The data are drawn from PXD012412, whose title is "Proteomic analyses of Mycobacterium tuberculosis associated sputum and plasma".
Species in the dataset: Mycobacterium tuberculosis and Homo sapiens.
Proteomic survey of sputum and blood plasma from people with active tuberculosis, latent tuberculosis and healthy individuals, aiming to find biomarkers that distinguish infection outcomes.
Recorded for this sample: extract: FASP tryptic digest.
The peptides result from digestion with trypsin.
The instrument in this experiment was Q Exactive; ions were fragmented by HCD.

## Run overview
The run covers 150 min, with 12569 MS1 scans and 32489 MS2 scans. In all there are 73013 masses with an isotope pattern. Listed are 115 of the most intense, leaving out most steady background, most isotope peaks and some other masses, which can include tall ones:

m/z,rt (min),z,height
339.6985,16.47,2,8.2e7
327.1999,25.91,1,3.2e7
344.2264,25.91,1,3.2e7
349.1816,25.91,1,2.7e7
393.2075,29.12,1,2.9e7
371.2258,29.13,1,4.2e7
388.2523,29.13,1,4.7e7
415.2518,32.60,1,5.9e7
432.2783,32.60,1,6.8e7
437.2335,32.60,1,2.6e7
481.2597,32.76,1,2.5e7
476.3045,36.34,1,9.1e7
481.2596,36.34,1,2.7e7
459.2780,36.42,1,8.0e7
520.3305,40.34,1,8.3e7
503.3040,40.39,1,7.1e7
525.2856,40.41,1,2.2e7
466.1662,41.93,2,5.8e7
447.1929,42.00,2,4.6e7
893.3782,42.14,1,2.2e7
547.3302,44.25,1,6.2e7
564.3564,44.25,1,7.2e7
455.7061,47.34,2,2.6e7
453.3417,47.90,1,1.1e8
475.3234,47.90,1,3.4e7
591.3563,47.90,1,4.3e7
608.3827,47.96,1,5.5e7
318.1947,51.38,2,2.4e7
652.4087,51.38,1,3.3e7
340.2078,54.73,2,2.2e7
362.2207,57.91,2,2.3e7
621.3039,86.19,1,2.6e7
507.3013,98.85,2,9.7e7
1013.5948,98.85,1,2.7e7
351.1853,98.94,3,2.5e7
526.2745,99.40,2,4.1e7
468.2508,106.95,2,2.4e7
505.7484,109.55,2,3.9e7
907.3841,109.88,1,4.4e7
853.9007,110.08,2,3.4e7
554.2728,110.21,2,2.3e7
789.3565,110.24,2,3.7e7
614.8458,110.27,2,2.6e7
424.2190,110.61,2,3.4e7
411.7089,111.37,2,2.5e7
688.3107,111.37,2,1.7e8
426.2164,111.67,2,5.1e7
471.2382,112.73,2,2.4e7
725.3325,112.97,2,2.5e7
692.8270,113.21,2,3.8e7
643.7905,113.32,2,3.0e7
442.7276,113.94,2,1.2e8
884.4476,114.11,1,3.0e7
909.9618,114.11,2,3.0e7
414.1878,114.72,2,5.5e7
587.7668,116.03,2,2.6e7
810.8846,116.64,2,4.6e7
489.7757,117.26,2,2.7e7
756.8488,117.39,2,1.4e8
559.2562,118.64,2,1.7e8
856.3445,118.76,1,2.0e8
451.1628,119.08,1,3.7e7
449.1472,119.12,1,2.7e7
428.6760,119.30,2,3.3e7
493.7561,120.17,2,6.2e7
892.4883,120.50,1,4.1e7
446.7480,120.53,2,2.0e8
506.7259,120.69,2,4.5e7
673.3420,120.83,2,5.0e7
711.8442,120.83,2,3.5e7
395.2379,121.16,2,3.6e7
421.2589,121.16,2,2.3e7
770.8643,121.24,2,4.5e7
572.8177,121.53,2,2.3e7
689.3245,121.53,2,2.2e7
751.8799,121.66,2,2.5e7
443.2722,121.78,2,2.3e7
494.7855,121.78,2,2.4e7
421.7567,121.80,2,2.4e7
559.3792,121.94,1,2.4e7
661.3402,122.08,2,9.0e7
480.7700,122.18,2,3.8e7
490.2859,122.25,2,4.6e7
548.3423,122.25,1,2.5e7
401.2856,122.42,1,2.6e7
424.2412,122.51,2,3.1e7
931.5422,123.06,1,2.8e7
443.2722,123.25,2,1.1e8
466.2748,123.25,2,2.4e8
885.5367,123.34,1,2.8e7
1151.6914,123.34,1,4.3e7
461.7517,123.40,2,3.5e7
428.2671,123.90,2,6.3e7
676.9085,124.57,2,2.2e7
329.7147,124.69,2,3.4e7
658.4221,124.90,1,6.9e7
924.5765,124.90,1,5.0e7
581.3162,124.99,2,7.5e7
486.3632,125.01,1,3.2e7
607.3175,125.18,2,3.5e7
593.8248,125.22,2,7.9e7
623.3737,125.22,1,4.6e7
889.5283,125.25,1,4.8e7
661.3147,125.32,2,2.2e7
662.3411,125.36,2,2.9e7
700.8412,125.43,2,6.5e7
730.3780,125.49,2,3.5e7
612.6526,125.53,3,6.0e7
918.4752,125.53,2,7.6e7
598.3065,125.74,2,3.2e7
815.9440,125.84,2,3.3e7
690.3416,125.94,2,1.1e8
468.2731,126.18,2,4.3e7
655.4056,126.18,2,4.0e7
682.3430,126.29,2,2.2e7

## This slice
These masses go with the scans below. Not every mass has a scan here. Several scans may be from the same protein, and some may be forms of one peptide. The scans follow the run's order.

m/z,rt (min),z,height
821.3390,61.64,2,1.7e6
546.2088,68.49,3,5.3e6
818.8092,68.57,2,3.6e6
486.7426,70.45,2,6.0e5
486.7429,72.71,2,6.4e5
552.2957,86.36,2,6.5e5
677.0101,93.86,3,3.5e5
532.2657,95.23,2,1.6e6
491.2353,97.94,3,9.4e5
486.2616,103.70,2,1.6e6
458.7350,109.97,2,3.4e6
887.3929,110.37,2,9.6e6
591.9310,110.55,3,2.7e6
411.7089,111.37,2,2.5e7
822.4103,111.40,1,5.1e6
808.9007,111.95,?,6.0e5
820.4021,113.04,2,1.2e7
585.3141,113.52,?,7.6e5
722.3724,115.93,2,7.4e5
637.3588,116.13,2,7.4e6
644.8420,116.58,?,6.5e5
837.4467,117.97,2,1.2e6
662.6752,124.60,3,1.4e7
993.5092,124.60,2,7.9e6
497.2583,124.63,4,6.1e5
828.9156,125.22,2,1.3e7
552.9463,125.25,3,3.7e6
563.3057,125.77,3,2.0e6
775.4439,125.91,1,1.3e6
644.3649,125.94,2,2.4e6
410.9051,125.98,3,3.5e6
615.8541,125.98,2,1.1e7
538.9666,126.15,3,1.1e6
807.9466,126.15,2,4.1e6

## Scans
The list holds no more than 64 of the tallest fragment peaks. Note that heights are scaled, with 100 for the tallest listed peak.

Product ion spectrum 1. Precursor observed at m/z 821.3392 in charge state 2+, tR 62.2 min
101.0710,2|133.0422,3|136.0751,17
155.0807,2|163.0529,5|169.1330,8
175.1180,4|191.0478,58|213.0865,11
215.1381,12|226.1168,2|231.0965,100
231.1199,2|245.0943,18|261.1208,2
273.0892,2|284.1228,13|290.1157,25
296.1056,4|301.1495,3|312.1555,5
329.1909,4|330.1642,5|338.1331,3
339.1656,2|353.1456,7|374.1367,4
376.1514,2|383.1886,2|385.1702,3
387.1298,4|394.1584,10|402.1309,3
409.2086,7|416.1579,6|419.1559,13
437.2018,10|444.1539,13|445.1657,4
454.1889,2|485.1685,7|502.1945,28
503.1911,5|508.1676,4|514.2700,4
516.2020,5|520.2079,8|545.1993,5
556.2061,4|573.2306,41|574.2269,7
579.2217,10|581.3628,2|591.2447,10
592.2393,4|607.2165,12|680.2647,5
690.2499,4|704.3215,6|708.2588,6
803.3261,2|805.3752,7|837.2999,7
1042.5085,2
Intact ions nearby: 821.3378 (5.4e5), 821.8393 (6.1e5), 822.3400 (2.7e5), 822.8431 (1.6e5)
Putative peptide: [+43.0058]-M[+15.9949]VETALTPDAC[+57.0215]YPD
How sure: highly likely, 90%
From: Immunoglobulin J chain (JCHAIN, P01591)
Fragment matches:
imm(C(cam)) 133.0422
imm(Y) 136.0751
a1 163.0529
b1 191.0478
y2-H2O 213.0865
int LT 215.1381
b2-CH4SO 226.1168
y2 231.0965
int YP 261.1208
int PDA 284.1228
b2 290.1157
int VET-H2O 312.1555
int VET 330.1642
y3-H2O 376.1514
int TPDA 385.1702
y3 394.1584
b3 419.1559
int PDAC[+57.0215] 444.1539
b4-H2O 502.1945
b4 520.2079
b5-H2O 573.2306
b5 591.2447
y5-H2O 607.2165
b6 704.3215
b7 805.3752
y7 837.2999

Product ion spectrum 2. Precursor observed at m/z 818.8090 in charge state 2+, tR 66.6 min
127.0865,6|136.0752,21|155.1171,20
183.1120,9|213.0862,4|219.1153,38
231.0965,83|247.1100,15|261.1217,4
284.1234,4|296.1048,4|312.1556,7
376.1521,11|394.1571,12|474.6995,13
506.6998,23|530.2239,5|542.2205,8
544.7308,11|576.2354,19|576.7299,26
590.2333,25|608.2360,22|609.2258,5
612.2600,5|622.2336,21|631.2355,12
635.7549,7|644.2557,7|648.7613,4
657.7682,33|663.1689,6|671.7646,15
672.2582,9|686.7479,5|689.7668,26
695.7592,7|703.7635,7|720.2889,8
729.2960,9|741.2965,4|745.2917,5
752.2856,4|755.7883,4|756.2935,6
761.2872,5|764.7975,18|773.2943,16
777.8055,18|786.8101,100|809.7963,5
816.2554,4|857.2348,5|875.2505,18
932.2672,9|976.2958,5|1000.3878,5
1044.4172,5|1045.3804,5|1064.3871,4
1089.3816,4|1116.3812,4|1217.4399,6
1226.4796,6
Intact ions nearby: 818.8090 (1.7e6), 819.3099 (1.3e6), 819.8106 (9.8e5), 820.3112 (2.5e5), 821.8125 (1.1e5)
Putative peptide: M[+15.9949]VETALTPDAC[+57.0215]YPD + a calcium ion in place of two protons (+37.947 Da) (site open)
How sure: highly likely, 90%
From: Immunoglobulin J chain (JCHAIN, P01591)
Fragment matches:
imm(Y) 136.0752
b2-CH4SO 183.1120
y2-H2O 213.0862
a2 219.1153
y2 231.0965
b2 247.1100
b3-CH4SO 312.1556
b3 376.1521
y3 394.1571
b5-H2O 530.2239
prec-CH4SO++ 786.8101
prec-H2O++ 809.7963
y7-H2O 857.2348
y7 875.2505
y8 976.2958
y9 1089.3816

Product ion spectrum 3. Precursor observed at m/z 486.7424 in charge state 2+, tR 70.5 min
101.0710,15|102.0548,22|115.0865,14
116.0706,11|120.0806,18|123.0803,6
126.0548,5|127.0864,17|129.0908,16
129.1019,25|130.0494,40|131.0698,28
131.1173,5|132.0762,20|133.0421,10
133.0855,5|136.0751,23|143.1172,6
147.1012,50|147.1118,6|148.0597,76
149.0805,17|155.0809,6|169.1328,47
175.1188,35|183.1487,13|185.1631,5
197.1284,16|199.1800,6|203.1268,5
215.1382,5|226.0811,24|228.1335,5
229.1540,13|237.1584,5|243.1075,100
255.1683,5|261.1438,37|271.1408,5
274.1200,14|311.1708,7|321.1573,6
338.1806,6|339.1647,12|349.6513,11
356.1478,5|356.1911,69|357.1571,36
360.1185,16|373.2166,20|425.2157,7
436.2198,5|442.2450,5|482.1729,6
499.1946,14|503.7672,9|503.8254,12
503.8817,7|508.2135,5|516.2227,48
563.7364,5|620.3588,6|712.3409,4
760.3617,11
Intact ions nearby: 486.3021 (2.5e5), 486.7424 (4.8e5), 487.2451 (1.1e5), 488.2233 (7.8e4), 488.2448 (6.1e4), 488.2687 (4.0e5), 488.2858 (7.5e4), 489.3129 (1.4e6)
Putative peptide: NQLC[+57.0215]PVIE
How sure: almost certain, 98%
From: BPI fold-containing family B member 1 (BPIFB1, Q8TDL5)
Fragment matches:
imm(Q) 101.0710
imm(E) 102.0548
y1-H2O 130.0494
imm(C(cam)) 133.0421
y1 148.0597
b2-NH3 226.0811
b2 243.1075
y2 261.1438
b3-H2O 338.1806
b3-NH3 339.1647
b3 356.1911
int C[+57.0215]PV 357.1571
b4-NH3 499.1946
b4 516.2227
b6 712.3409

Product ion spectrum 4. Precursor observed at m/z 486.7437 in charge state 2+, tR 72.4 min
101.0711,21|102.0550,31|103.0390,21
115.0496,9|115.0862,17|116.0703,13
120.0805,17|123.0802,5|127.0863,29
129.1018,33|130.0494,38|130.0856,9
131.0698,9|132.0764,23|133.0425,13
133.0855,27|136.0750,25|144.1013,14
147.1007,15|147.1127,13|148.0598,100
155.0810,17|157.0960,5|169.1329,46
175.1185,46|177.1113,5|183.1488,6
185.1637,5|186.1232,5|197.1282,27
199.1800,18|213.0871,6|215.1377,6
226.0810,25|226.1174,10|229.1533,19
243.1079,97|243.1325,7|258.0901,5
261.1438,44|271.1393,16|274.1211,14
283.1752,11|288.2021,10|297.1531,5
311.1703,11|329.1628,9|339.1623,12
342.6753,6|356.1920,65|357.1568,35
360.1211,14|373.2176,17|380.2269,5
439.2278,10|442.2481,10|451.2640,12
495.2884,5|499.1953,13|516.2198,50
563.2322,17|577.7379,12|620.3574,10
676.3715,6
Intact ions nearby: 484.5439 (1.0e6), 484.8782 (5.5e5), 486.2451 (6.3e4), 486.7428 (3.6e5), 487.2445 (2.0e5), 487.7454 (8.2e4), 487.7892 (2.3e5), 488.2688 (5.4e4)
Same precursor as scan 3, but 2 min later. The peaks in common include scan 3's b2, b3, b4, y1 and y2.
Putative peptide: NQLC[+57.0215]PVIE
How sure: almost certain, 99%
From: BPI fold-containing family B member 1 (BPIFB1, Q8TDL5)
Fragment matches:
imm(Q) 101.0711
imm(E) 102.0550
y1-H2O 130.0494
imm(C(cam)) 133.0425
y1 148.0598
b2-NH3 226.0810
b2 243.1079
y2-H2O 243.1325
y2 261.1438
b3-NH3 339.1623
b3 356.1920
int C[+57.0215]PV 357.1568
b4-NH3 499.1953
b4 516.2198

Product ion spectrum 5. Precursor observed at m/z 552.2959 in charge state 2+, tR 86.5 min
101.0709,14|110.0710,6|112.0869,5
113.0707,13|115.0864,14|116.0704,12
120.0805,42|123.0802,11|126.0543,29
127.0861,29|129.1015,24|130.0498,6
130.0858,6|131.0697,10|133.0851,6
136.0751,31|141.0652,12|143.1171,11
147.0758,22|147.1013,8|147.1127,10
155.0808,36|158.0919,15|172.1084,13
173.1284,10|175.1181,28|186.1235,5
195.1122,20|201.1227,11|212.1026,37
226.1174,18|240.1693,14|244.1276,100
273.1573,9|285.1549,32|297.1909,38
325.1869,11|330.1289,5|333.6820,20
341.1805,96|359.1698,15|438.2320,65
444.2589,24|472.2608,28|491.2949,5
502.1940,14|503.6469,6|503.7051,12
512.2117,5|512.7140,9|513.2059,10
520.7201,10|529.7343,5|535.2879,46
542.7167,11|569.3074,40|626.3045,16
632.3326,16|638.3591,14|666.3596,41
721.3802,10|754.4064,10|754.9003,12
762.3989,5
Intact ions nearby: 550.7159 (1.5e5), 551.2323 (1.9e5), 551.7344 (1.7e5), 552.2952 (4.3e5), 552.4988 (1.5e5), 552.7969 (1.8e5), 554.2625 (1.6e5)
Putative peptide: no confident match

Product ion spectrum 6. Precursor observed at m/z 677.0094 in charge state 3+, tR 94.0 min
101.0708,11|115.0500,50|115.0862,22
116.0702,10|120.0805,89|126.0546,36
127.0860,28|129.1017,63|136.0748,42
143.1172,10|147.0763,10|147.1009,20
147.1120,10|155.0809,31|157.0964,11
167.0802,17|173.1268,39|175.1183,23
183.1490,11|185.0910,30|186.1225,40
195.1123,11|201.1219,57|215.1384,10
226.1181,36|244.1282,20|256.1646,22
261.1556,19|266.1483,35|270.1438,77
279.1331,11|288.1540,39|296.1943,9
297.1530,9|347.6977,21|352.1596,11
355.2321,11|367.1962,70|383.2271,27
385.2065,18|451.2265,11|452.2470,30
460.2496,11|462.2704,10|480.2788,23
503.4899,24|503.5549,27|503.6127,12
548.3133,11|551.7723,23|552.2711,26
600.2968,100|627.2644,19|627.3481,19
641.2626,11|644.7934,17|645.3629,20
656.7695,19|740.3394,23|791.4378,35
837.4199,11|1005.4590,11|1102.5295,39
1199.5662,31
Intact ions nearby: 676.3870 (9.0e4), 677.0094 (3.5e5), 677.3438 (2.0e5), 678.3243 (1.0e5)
Putative peptide: [+43.0058]-AAPSVTLFPPSSEELQANK
How sure: less likely, 35%
From: Immunoglobulin lambda constant 2 (IGLC2, P0DOY2) (or a close relative), if the peptide is right
Fragment matches:
imm(Q) 101.0708
b1 115.0500
imm(F) 120.0805
y1-H2O 129.1017
y1 147.1120
y2-NH3 244.1282
y2 261.1556
int SVT-H2O 270.1438
int SVT 288.1540
b4-H2O 352.1596
int PSVT 385.2065
b5-H2O 451.2265
y4 460.2496
y10++ 551.7723
b6-H2O 552.2711
y11++ 600.2968
int PPSSEE 627.2644
int PSVTLF 645.3629
y10 1102.5295

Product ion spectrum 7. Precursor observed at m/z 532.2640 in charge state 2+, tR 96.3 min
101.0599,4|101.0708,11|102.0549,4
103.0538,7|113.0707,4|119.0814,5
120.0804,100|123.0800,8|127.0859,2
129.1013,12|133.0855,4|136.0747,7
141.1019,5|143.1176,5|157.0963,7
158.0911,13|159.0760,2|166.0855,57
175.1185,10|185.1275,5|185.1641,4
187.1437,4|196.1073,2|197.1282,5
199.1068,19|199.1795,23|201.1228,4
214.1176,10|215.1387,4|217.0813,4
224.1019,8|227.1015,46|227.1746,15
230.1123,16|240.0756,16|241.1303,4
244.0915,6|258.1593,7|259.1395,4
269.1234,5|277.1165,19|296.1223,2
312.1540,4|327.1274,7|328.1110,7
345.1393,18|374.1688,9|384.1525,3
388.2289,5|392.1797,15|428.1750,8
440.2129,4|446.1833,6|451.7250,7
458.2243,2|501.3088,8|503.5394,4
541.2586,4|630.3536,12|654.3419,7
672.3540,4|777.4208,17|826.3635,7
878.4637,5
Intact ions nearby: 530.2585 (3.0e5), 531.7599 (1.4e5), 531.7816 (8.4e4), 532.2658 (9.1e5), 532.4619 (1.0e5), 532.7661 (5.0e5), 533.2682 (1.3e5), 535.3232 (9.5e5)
Putative peptide: unidentified

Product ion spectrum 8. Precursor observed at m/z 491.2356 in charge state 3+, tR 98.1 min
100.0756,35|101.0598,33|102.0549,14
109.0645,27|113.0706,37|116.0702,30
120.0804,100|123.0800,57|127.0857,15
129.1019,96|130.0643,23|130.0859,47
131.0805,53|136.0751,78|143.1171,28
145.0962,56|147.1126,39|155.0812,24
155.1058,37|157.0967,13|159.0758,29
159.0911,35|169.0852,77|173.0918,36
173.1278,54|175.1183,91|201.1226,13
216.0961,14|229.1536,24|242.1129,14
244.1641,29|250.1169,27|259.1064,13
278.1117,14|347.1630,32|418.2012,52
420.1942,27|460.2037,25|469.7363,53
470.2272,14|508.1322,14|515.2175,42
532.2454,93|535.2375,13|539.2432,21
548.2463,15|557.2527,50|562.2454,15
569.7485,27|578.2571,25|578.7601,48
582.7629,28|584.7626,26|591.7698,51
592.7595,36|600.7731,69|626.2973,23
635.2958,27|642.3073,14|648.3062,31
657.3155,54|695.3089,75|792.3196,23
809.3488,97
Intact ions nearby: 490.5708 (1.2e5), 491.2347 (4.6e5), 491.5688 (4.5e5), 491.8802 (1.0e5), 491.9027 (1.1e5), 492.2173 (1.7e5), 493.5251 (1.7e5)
Putative peptide: unknown

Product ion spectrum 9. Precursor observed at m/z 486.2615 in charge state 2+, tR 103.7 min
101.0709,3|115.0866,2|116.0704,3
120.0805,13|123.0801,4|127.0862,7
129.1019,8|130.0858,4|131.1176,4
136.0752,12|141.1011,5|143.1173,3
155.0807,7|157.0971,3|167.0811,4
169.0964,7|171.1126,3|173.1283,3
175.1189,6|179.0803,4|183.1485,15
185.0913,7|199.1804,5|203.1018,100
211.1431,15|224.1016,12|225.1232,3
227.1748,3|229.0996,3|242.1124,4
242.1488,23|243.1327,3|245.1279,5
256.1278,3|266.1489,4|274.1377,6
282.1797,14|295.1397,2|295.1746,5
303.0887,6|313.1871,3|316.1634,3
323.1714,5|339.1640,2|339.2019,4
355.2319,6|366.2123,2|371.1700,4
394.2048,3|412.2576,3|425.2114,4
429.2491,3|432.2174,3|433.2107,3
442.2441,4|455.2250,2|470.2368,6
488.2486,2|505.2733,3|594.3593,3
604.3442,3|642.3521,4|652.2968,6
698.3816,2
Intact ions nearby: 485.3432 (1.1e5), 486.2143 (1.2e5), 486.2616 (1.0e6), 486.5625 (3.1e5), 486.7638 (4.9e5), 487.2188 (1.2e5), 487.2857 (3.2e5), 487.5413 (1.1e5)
Putative peptide: GPSVFPLAPS
How sure: almost certain, 99%
From: Immunoglobulin gamma-1 heavy chain (P0DOX5) (or a close relative)
Fragment matches:
imm(F) 120.0805
a2 127.0862
int AP-CO 141.1011
b2 155.0807
int AP 169.0964
int PL-CO 183.1485
y2-H2O 185.0913
y2 203.1018
int PL 211.1431
b3-H2O 224.1016
b3 242.1124
int FP 245.1279
y3-H2O 256.1278
y3 274.1377
int PLA 282.1797
b4-H2O 323.1714
int FPLA 429.2491
b5-H2O 470.2368
b5 488.2486
b7 698.3816

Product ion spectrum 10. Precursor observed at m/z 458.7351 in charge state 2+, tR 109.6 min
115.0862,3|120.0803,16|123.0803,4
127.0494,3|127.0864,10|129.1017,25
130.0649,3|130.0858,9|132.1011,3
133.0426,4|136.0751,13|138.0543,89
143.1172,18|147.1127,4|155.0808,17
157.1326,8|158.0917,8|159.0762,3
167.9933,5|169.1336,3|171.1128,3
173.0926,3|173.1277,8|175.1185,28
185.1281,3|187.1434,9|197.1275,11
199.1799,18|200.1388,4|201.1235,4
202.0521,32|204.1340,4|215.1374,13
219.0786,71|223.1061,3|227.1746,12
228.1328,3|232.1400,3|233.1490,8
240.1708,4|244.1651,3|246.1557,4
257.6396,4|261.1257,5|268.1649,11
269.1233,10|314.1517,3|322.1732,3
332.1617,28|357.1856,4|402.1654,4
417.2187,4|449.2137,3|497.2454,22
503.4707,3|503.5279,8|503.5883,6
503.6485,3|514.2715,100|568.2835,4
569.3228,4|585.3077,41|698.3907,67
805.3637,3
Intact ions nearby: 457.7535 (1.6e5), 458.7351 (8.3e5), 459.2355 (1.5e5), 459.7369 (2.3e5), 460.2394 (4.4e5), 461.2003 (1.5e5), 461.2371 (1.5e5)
Putative peptide: M[+15.9949]ALNPQAR
How sure: about even, 55%
From: Putative cytochrome P450 132 (cyp132, P9WPN3, Mycobacterium tuberculosis), if the peptide is right
Fragment matches:
b2-CH4SO 155.0808
y1-NH3 158.0917
y1 175.1185
b2 219.0786
y2 246.1557
b3-CH4SO 268.1649
b3-H2O 314.1517
b3 332.1617
y3-NH3 357.1856
y5-NH3 568.2835
y5 585.3077
y6 698.3907

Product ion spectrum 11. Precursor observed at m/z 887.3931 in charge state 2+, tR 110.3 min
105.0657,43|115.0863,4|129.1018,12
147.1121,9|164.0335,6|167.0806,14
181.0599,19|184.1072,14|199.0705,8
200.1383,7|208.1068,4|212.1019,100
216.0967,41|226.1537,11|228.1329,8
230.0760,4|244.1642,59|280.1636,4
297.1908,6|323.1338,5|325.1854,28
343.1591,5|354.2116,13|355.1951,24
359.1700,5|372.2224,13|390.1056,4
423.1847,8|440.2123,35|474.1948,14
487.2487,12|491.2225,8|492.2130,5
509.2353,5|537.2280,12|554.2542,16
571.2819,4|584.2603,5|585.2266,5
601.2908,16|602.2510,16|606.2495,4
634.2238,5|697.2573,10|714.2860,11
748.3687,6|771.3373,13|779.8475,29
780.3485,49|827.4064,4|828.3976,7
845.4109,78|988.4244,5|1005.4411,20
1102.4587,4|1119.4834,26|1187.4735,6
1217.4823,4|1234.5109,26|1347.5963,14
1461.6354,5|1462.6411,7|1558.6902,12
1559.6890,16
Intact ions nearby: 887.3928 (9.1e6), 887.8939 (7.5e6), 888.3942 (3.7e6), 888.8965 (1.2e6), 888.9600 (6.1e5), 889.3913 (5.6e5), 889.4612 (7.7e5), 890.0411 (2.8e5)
Putative peptide: SQPNLDNC[+57.0215]PFNDQPK
How sure: almost certain, 99%
From: Cystatin-D (CST5, P28325)
Fragment matches:
y1-H2O 129.1018
y1 147.1121
int PN-CO 184.1072
b2-NH3 199.0705
int NL-CO 200.1383
int PN 212.1019
b2 216.0967
y2-H2O 226.1537
int NL 228.1329
int DN 230.0760
y2 244.1642
int PNL 325.1854
int NLD 343.1591
y3-H2O 354.2116
y3-NH3 355.1951
int PFN 359.1700
y3 372.2224
int DNC[+57.0215] 390.1056
int PNLD 440.2123
int PFND 474.1948
y4 487.2487
int PNLDN 554.2542
y5-NH3 584.2603
y5 601.2908
int PFNDQ 602.2510
int PNLDNC[+57.0215] 714.2860
y13-NH3++ 771.3373
y13++ 779.8475
y13++ isotope 780.3485
y7-H2O 827.4064
y7 845.4109
y8 1005.4411
y9-NH3 1102.4587
y9 1119.4834
y10-NH3 1217.4823
y10 1234.5109
y11 1347.5963
y12 1461.6354
y12 isotope 1462.6411
y13 1558.6902
y13 isotope 1559.6890

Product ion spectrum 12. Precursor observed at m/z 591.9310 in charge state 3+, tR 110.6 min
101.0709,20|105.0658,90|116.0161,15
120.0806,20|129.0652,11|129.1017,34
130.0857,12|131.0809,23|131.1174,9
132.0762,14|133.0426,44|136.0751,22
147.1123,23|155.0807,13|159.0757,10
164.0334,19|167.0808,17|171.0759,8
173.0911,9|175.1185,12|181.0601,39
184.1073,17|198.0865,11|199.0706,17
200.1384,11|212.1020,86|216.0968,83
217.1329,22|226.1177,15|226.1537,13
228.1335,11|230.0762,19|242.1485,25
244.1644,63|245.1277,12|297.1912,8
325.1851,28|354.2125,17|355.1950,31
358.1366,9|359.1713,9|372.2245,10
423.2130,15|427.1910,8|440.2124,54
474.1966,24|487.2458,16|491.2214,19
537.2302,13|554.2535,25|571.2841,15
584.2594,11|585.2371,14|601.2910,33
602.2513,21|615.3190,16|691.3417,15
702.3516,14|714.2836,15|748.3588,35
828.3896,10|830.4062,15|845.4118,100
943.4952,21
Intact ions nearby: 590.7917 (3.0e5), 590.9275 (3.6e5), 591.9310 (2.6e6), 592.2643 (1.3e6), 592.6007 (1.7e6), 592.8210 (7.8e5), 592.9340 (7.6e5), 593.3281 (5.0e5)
Same neutral mass as scan 11, in a different charge state and at about the same time. Shared peaks include scan 11's b2, y1, y2, y3, y4, y5 and y7.
Putative peptide: SQPNLDNC[+57.0215]PFNDQPK
How sure: almost certain, 99%
From: Cystatin-D (CST5, P28325)
Fragment matches:
imm(Q) 101.0709
imm(F) 120.0806
y1-H2O 129.1017
y1-NH3 130.0857
imm(C(cam)) 133.0426
y1 147.1123
b2-H2O 198.0865
b2-NH3 199.0706
b2 216.0968
y2-H2O 226.1537
y2 244.1644
int PNL 325.1851
y3-H2O 354.2125
y3-NH3 355.1950
int NDQ 358.1366
int PFN 359.1713
y3 372.2245
y7++ 423.2130
b4 427.1910
int PNLD 440.2124
int PFND 474.1966
y4 487.2458
int PNLDN 554.2535
y5-NH3 584.2594
y5 601.2910
int PFNDQ 602.2513
int PNLDNC[+57.0215] 714.2836
y6 748.3588
y7-NH3 828.3896
y7 845.4118

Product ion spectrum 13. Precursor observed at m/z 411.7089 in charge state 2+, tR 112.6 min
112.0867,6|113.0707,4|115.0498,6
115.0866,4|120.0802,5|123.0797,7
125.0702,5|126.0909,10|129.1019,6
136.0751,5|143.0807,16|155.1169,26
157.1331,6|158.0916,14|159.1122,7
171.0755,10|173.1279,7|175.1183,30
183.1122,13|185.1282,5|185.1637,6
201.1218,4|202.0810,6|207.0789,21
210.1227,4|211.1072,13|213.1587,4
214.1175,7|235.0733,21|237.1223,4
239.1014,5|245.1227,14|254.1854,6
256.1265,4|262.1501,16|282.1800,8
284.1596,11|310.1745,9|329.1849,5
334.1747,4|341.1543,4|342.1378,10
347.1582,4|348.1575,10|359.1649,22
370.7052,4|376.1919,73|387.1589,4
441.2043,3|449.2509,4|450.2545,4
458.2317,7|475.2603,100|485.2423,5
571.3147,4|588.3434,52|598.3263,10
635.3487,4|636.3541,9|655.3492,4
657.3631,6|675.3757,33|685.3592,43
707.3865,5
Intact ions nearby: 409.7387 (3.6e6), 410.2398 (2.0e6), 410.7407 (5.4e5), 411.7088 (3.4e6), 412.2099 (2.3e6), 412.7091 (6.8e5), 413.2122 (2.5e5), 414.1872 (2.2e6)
Putative peptide: M[+15.9949]SLVNSR
How sure: almost certain, 99%
From: Cystatin-S (CST4, P01036) (or a close relative)
Fragment matches:
imm(R-NH3) 112.0867
y1-NH3 158.0916
b2-CH4SO 171.0755
int SL-CO 173.1279
y1 175.1183
int SL-H2O 183.1122
int LV-CO 185.1637
int SL 201.1218
int NS 202.0810
a2 207.0789
int LV 213.1587
int VN 214.1175
b2 235.0733
y2-NH3 245.1227
y2 262.1501
b3-CH4SO 284.1596
y6-H2O++ 329.1849
b3 348.1575
y3-NH3 359.1649
y3 376.1919
y4-NH3 458.2317
y4 475.2603
y5-NH3 571.3147
y5 588.3434
y6-H2O 657.3631
y6 675.3757

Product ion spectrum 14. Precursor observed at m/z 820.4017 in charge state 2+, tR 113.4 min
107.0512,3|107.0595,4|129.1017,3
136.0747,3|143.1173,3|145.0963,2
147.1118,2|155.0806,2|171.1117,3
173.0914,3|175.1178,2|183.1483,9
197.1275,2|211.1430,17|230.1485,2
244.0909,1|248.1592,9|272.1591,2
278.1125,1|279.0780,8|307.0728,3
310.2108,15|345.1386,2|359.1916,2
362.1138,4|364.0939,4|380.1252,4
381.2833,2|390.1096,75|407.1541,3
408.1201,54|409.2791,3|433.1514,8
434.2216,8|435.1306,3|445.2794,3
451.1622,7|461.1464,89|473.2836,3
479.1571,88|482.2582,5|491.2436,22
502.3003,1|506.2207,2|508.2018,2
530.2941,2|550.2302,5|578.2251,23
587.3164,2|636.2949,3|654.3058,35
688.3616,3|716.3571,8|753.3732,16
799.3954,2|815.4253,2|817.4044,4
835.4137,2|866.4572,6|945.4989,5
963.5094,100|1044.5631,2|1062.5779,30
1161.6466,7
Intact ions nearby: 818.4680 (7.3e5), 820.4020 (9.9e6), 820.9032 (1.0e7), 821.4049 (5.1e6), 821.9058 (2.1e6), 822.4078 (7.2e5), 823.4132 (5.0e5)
Putative peptide: C[+39.9949]YTAVVPLVYGGETK
How sure: more likely than not, 75%
From: Immunoglobulin J chain (JCHAIN, P01591), if the peptide is right
Fragment matches:
y1-H2O 129.1017
imm(Y) 136.0747
int AV-CO 143.1173
int TA-CO 145.0963
y1 147.1118
int TA-H2O 155.0806
int AV 171.1117
int TA 173.0914
int PL-CO 183.1483
int VP 197.1275
int PL 211.1430
y2-H2O 230.1485
int GGE 244.0909
y2 248.1592
int TAV 272.1591
int YGG 278.1125
a2 279.0780
b2 307.0728
int VPL 310.2108
int GGET 345.1386
y3-H2O 359.1916
a3 380.1252
b3-H2O 390.1096
int YGGE 407.1541
b3 408.1201
int VVPL 409.2791
y4 434.2216
a4 451.1622
b4-H2O 461.1464
b4 479.1571
y9++ 482.2582
y5 491.2436
int PLVYG 530.2941
a5 550.2302
b5 578.2251
int PLVYGG 587.3164
y6-H2O 636.2949
y6 654.3058
y7 753.3732
y8 866.4572
y9-H2O 945.4989
y9 963.5094
y10-H2O 1044.5631
y10 1062.5779
y11 1161.6466

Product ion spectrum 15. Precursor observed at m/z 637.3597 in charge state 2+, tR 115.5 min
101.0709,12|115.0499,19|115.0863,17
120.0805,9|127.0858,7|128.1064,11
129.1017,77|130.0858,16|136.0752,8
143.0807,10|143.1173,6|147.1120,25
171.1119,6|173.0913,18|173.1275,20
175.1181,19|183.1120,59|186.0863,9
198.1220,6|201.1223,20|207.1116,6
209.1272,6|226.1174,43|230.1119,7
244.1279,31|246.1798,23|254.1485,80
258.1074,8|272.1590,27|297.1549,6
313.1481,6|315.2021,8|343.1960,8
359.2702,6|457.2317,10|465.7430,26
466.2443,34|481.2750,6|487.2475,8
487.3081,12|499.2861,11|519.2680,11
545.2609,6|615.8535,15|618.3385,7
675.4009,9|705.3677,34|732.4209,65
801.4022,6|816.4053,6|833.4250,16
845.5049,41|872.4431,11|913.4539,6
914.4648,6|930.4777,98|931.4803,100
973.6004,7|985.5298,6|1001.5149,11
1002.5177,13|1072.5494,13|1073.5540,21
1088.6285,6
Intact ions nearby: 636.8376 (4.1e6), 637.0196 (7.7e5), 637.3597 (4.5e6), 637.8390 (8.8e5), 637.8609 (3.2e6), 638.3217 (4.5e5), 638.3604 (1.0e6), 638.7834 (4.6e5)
Putative peptide: [+43.0058]-AADKLGSTQIVK
How sure: highly likely, 85%
From: BPI fold-containing family B member 1 (BPIFB1, Q8TDL5)
Fragment matches:
imm(Q) 101.0709
b1 115.0499
y1-H2O 129.1017
y1-NH3 130.0858
y1 147.1120
b2 186.0863
y2 246.1798
y9++ 487.3081
y6 675.4009
y7 732.4209
y8 845.5049
y9 973.6004
y10 1088.6285

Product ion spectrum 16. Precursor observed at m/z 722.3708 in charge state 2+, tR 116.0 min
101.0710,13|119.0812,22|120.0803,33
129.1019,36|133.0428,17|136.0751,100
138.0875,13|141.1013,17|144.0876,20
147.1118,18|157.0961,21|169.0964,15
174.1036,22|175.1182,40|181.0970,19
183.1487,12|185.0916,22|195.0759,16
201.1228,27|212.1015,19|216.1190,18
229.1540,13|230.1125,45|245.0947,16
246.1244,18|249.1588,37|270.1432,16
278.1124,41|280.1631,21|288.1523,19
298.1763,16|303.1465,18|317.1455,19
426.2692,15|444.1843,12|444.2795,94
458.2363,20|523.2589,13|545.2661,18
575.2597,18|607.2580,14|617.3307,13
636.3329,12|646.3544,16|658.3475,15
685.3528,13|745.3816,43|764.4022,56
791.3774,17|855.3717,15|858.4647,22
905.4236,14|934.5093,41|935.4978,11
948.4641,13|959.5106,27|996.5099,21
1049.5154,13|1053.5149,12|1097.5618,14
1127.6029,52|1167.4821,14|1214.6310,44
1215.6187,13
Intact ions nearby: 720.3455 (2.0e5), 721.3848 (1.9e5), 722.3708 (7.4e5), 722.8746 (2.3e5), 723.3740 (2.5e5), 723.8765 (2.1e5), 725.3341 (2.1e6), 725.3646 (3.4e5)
Putative peptide: TQSPATLSLSPGER
How sure: almost certain, 99%
From: Immunoglobulin kappa variable 3D-20 (IGKV3D-20, A0A0C4DH25) (or a close relative)
Fragment matches:
imm(Q) 101.0710
y1 175.1182
b2-H2O 212.1015
b2 230.1125
int PAT 270.1432
int LSP-H2O 280.1631
int SLS 288.1523
int LSP 298.1763
b3 317.1455
y4 458.2363
y5 545.2661
y6 658.3475
y7 745.3816
y8 858.4647
y9 959.5106
y11 1127.6029
y12 1214.6310

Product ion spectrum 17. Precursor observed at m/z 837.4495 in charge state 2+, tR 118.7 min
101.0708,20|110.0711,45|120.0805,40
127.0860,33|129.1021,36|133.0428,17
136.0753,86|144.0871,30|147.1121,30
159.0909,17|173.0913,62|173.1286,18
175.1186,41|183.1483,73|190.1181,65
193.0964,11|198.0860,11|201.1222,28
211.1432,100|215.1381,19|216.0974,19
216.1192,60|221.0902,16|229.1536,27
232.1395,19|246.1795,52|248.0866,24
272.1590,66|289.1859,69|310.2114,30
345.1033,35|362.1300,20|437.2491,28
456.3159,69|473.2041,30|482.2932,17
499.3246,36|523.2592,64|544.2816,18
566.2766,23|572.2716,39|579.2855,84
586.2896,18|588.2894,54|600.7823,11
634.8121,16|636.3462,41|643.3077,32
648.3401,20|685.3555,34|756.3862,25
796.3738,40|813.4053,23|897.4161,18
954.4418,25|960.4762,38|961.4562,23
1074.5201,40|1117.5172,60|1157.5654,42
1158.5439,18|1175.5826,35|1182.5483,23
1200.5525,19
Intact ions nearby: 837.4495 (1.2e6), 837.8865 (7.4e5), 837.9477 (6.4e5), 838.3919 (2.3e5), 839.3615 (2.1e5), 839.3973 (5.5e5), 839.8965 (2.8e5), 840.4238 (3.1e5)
Putative peptide: no peptide assigned

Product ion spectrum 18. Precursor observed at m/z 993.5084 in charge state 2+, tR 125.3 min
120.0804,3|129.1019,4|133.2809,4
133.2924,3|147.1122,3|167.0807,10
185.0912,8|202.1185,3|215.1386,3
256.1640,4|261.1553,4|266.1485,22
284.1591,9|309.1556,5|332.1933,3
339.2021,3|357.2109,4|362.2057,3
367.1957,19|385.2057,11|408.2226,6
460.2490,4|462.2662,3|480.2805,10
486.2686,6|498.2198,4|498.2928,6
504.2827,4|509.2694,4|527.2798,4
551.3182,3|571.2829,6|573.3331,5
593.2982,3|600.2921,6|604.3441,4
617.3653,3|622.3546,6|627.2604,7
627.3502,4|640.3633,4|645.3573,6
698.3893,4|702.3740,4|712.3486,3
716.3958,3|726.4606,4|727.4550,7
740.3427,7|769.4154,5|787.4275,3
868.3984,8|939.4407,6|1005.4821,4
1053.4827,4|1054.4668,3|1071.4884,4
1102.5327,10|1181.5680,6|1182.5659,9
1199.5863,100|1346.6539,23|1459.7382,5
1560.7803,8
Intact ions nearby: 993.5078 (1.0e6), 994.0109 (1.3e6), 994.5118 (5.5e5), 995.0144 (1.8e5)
Putative peptide: AAPSVTLFPPSSEELQANK
How sure: almost certain, 99%
From: Immunoglobulin lambda constant 2 (IGLC2, P0DOY2) (or a close relative)
Fragment matches:
imm(F) 120.0804
y1-H2O 129.1019
y1 147.1122
int PS-H2O 167.0807
int PS 185.0912
int TL 215.1386
y2 261.1553
int PSV-H2O 266.1485
int PSV 284.1591
b4-H2O 309.1556
y3 332.1933
int TLF 362.2057
int PSVT 385.2057
b5-H2O 408.2226
y4 460.2490
int PPSSE 498.2198
int PSVTL 498.2928
b6-H2O 509.2694
b6 527.2798
y5 573.3331
y11++ 600.2921
b7-H2O 622.3546
int PPSSEE 627.2604
b7 640.3633
int PSVTLF 645.3573
y6 702.3740
b8-H2O 769.4154
b8 787.4275
y9 1005.4821
y10 1102.5327
y11-H2O 1181.5680
y11-NH3 1182.5659
y11 1199.5863
y12 1346.6539
y13 1459.7382
y14 1560.7803

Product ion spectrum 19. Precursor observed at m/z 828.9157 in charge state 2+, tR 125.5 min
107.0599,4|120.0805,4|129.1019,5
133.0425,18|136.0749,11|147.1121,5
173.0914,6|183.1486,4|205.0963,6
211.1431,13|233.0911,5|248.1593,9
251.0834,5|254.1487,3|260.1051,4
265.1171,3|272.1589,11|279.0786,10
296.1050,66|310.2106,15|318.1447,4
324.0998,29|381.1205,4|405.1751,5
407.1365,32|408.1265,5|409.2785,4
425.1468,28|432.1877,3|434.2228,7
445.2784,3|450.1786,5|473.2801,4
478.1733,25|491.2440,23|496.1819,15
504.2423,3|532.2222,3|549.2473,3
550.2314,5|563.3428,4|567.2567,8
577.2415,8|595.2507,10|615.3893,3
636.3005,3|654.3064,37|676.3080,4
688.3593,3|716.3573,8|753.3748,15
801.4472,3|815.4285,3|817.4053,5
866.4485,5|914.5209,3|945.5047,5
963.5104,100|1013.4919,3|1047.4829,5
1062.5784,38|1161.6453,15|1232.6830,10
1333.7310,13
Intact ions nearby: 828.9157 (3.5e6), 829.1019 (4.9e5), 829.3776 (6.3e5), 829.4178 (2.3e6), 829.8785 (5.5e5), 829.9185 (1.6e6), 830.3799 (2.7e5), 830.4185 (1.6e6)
Putative peptide: C[+57.0215]YTAVVPLVYGGETK
How sure: almost certain, 99%
From: Immunoglobulin J chain (JCHAIN, P01591)
Fragment matches:
y1-H2O 129.1019
a1 133.0425
imm(Y) 136.0749
y1 147.1121
int TA 173.0914
int PL-CO 183.1486
int PL 211.1431
y2 248.1593
int TAV-H2O 254.1487
int YT 265.1171
int TAV 272.1589
a2 296.1050
int VPL 310.2106
b2 324.0998
b3-H2O 407.1365
int VVPL 409.2785
b3 425.1468
y4 434.2228
b4-H2O 478.1733
y5 491.2440
b4 496.1819
a5 567.2567
b5-H2O 577.2415
b5 595.2507
y6-H2O 636.3005
y6 654.3064
b6-H2O 676.3080
y7 753.3748
y9-H2O 945.5047
y9 963.5104
y10 1062.5784
y11 1161.6453
y12 1232.6830
y13 1333.7310

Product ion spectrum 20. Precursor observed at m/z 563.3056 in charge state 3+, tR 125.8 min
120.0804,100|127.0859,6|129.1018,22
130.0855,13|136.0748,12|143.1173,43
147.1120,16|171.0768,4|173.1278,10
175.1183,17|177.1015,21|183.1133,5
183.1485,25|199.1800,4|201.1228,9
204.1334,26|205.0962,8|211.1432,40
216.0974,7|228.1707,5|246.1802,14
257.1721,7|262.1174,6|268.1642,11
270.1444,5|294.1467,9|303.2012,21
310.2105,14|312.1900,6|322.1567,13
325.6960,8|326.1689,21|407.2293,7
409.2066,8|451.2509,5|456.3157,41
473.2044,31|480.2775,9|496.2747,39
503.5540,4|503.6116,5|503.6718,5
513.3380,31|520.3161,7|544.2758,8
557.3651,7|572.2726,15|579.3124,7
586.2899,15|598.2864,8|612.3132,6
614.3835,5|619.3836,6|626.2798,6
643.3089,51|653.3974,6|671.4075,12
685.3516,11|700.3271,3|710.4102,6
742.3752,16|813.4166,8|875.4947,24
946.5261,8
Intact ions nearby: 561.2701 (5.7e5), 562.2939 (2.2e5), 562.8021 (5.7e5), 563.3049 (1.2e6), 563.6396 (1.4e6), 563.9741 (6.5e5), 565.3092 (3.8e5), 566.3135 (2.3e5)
Putative peptide: [+57.0215]-IPLDM[+15.9949]VAGFNTPLVK
How sure: about even, 50%
Alternatives: IPLD[+57.0215]M[+15.9949]VAGFNTPLVK - less likely, 25%
Positional isomers that this scan does not fully resolve.
From: BPI fold-containing family B member 1 (BPIFB1, Q8TDL5), if the peptide is right
Fragment matches for the first candidate:
imm(F) 120.0804
y1-H2O 129.1018
y1-NH3 130.0855
a1 143.1173
y1 147.1120
int GF-CO 177.1015
int PL-CO 183.1485
int GF 205.0962
int PL 211.1432
int NT 216.0974
y2-H2O 228.1707
y2 246.1802
int FN 262.1174
b2 268.1642
int PLV 310.2105
int TPL 312.1900
int PLD 326.1689
y4 456.3157
int PLDM[+15.9949] 473.2044
b4 496.2747
y5 557.3651
int PLDM[+15.9949]V 572.2726
b5-CH4SO 579.3124
b5 643.3089
y6-H2O 653.3974
y6 671.4075
b6 742.3752
b7 813.4166
y8 875.4947
y9 946.5261

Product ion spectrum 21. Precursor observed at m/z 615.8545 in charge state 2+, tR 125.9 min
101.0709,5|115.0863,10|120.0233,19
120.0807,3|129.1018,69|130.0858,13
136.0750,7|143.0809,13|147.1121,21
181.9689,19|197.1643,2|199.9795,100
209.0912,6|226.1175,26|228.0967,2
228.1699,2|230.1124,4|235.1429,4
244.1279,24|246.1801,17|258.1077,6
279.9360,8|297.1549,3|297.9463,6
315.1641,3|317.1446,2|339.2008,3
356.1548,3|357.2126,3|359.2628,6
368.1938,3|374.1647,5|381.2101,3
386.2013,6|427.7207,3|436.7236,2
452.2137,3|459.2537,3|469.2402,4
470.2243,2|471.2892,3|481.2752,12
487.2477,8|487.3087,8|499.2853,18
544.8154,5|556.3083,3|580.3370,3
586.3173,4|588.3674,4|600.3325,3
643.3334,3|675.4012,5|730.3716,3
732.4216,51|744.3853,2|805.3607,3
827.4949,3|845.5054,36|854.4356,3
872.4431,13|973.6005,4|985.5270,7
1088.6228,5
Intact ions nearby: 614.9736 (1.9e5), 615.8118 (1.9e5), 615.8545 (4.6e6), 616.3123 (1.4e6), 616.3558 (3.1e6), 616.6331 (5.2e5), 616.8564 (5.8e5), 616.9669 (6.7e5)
Against scan 15, the neutral mass is about 43.01 Da lighter. Recurring here: scan 15's y1, y2, y6, y7, y8, y9, y9++ and y10. Moved by the same mass: scan 15's b2 to 143.0809.
Putative peptide: AADKLGSTQIVK
How sure: almost certain, 99%
From: BPI fold-containing family B member 1 (BPIFB1, Q8TDL5)
Fragment matches:
imm(Q) 101.0709
a2 115.0863
y1-H2O 129.1018
y1-NH3 130.0858
b2 143.0809
y1 147.1121
y2-H2O 228.1699
a3 230.1124
int DK 244.1279
y2 246.1801
b3 258.1077
int ADK 315.1641
int STQ 317.1446
int DKL 357.2126
y3 359.2628
b4-H2O 368.1938
int GSTQ 374.1647
b4 386.2013
b9-H2O++ 427.7207
b9++ 436.7236
a5 471.2892
b5-H2O 481.2752
y9++ 487.3087
b5 499.2853
y10++ 544.8154
b6 556.3083
y11++ 580.3370
y5 588.3674
b7 643.3334
y6 675.4012
y7 732.4216
b8 744.3853
y8-H2O 827.4949
y8 845.5054
b9-H2O 854.4356
b9 872.4431
y9 973.6005
b10 985.5270
y10 1088.6228

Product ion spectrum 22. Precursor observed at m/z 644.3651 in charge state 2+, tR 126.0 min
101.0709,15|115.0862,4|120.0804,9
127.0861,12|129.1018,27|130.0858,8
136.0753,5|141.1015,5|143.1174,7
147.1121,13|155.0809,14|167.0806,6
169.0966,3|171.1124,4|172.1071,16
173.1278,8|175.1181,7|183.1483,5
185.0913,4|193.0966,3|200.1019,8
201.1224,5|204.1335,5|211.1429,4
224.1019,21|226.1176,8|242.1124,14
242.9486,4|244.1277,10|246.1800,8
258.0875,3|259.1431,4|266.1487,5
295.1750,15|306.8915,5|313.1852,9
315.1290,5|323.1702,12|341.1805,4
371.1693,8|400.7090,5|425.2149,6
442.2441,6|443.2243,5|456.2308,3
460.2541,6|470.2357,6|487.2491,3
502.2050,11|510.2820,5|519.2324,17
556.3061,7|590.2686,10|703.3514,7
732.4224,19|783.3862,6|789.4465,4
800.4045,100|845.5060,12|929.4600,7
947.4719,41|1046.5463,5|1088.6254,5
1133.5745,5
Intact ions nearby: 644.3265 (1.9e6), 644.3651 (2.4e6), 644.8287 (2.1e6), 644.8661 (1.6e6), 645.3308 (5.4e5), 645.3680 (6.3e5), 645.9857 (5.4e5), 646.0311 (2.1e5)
Relative to scan 21, this peptide measures about 57.02 Da heavier. The peaks in common include that scan's y1, y2, y7, y8 and y10. Moved by the same mass: that scan's b2 to 200.1019, b3 to 315.1290, b4 to 443.2243, b5 to 556.3061, b9 to 929.4600.
Putative peptide: [+57.0215]-AADKLGSTQIVK
How sure: more likely than not, 70%
From: BPI fold-containing family B member 1 (BPIFB1, Q8TDL5), if the peptide is right
Fragment matches:
a1 101.0709
y1-H2O 129.1018
y1-NH3 130.0858
y1 147.1121
a2 172.1071
b2 200.1019
y2 246.1800
b3 315.1290
b4-H2O 425.2149
b4 443.2243
b9-H2O++ 456.2308
b5 556.3061
y7 732.4224
y8 845.5060
b9 929.4600
y10 1088.6254

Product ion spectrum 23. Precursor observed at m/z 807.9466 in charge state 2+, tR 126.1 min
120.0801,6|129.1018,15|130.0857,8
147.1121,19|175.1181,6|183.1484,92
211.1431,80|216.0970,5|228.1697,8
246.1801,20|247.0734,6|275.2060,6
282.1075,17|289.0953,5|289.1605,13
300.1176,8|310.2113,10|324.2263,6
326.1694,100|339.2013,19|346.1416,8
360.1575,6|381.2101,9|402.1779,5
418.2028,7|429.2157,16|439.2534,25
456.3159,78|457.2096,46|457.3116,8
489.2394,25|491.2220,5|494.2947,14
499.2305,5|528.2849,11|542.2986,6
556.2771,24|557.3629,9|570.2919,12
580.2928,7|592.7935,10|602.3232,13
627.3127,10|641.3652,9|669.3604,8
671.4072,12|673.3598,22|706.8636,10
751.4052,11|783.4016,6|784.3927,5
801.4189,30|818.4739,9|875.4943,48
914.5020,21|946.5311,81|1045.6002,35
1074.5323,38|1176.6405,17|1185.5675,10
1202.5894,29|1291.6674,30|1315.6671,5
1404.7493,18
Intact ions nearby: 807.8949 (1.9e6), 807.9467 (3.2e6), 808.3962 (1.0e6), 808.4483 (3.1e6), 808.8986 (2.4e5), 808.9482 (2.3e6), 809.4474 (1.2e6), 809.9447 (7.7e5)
Putative peptide: IPLDMVAGFNTPLVK
How sure: almost certain, 99%
From: BPI fold-containing family B member 1 (BPIFB1, Q8TDL5)
Fragment matches:
imm(F) 120.0801
y1-H2O 129.1018
y1-NH3 130.0857
y1 147.1121
a2 183.1484
b2 211.1431
int NT 216.0970
y2-H2O 228.1697
y2 246.1801
int DM 247.0734
int PLV 310.2113
b3 324.2263
int PLD 326.1694
int DMV 346.1416
int LDM 360.1575
b4 439.2534
y4 456.3159
int PLDM 457.2096
a5 542.2986
int PLDMV 556.2771
y5 557.3629
b5 570.2919
int PLDMVA 627.3127
a6 641.3652
b6 669.3604
y6 671.4072
y14++ 751.4052
y7 818.4739
y8 875.4943
y9 946.5311
y10 1045.6002
y11 1176.6405
y12 1291.6674
y13 1404.7493
Probably mixed in: DSPIQC[+57.0215]IQAIAENR [z=2] - y1 175.1181, y2 289.1605, b3 300.1176, y3 418.2028, y4 489.2394, y5 602.3232, y6 673.3598, y7 801.4189, y8 914.5020, y9 1074.5323, y10 1202.5894, y11 1315.6671

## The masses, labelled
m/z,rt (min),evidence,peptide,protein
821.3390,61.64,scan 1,[+43.0058]-M[+15.9949]VETALTPDAC[+57.0215]YPD,JCHAIN
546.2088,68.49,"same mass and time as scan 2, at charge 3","M[+15.9949]VETALTPDAC[+57.0215]YPD, carrying a calcium ion in place of two protons (+37.947 Da) at an undetermined site",JCHAIN
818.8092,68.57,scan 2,"M[+15.9949]VETALTPDAC[+57.0215]YPD, carrying a calcium ion in place of two protons (+37.947 Da) at an undetermined site",JCHAIN
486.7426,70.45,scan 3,NQLC[+57.0215]PVIE,BPIFB1
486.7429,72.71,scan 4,NQLC[+57.0215]PVIE,BPIFB1
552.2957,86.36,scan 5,unknown,-
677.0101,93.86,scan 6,[+43.0058]-AAPSVTLFPPSSEELQANK (only a guess),"IGLC2 (or a close relative), if the peptide is right"
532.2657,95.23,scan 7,unknown,-
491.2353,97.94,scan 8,unknown,-
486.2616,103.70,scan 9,GPSVFPLAPS,Immunoglobulin gamma-1 heavy chain (P0DOX5) (or a close relative)
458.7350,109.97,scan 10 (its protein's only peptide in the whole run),M[+15.9949]ALNPQAR (uncertain),"cyp132, if the peptide is right (rests on one peptide)"
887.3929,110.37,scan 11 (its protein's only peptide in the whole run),SQPNLDNC[+57.0215]PFNDQPK,CST5 (rests on one peptide)
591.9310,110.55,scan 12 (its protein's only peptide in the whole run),SQPNLDNC[+57.0215]PFNDQPK,CST5 (rests on one peptide)
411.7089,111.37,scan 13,M[+15.9949]SLVNSR,CST4 (or a close relative)
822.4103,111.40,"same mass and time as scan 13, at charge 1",M[+15.9949]SLVNSR,CST4 (or a close relative)
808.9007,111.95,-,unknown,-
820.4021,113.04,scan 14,C[+39.9949]YTAVVPLVYGGETK (uncertain),"JCHAIN, if the peptide is right"
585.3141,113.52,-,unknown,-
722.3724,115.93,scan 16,TQSPATLSLSPGER,IGKV3D-20 (or a close relative)
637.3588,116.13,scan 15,[+43.0058]-AADKLGSTQIVK,BPIFB1
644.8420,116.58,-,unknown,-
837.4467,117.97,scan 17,unknown,-
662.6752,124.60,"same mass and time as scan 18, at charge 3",AAPSVTLFPPSSEELQANK,IGLC2 (or a close relative)
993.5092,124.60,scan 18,AAPSVTLFPPSSEELQANK,IGLC2 (or a close relative)
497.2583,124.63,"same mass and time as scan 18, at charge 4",AAPSVTLFPPSSEELQANK,IGLC2 (or a close relative)
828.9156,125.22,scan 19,C[+57.0215]YTAVVPLVYGGETK,JCHAIN
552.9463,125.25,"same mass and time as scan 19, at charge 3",C[+57.0215]YTAVVPLVYGGETK,JCHAIN
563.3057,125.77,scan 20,[+57.0215]-IPLDM[+15.9949]VAGFNTPLVK (only a guess),"BPIFB1, if the peptide is right"
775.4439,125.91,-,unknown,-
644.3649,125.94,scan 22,[+57.0215]-AADKLGSTQIVK (uncertain),"BPIFB1, if the peptide is right"
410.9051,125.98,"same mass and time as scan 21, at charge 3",AADKLGSTQIVK,BPIFB1
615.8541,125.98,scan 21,AADKLGSTQIVK,BPIFB1
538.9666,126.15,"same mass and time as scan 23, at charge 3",IPLDMVAGFNTPLVK,BPIFB1
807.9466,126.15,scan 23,IPLDMVAGFNTPLVK,BPIFB1

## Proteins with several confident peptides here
- Scans 1, 2 and 19: 2 peptides of Immunoglobulin J chain (JCHAIN, P01591). These scans cover residues 131-159 of its 159 residues. Scan 14 may belong here too.
- Scans 3, 4, 15, 21 and 23: 3 peptides of BPI fold-containing family B member 1 (BPIFB1, Q8TDL5). These scans cover residues 112-126, 198-205 and 328-339 of its 484 residues. Scans 20 and 22 may belong here too.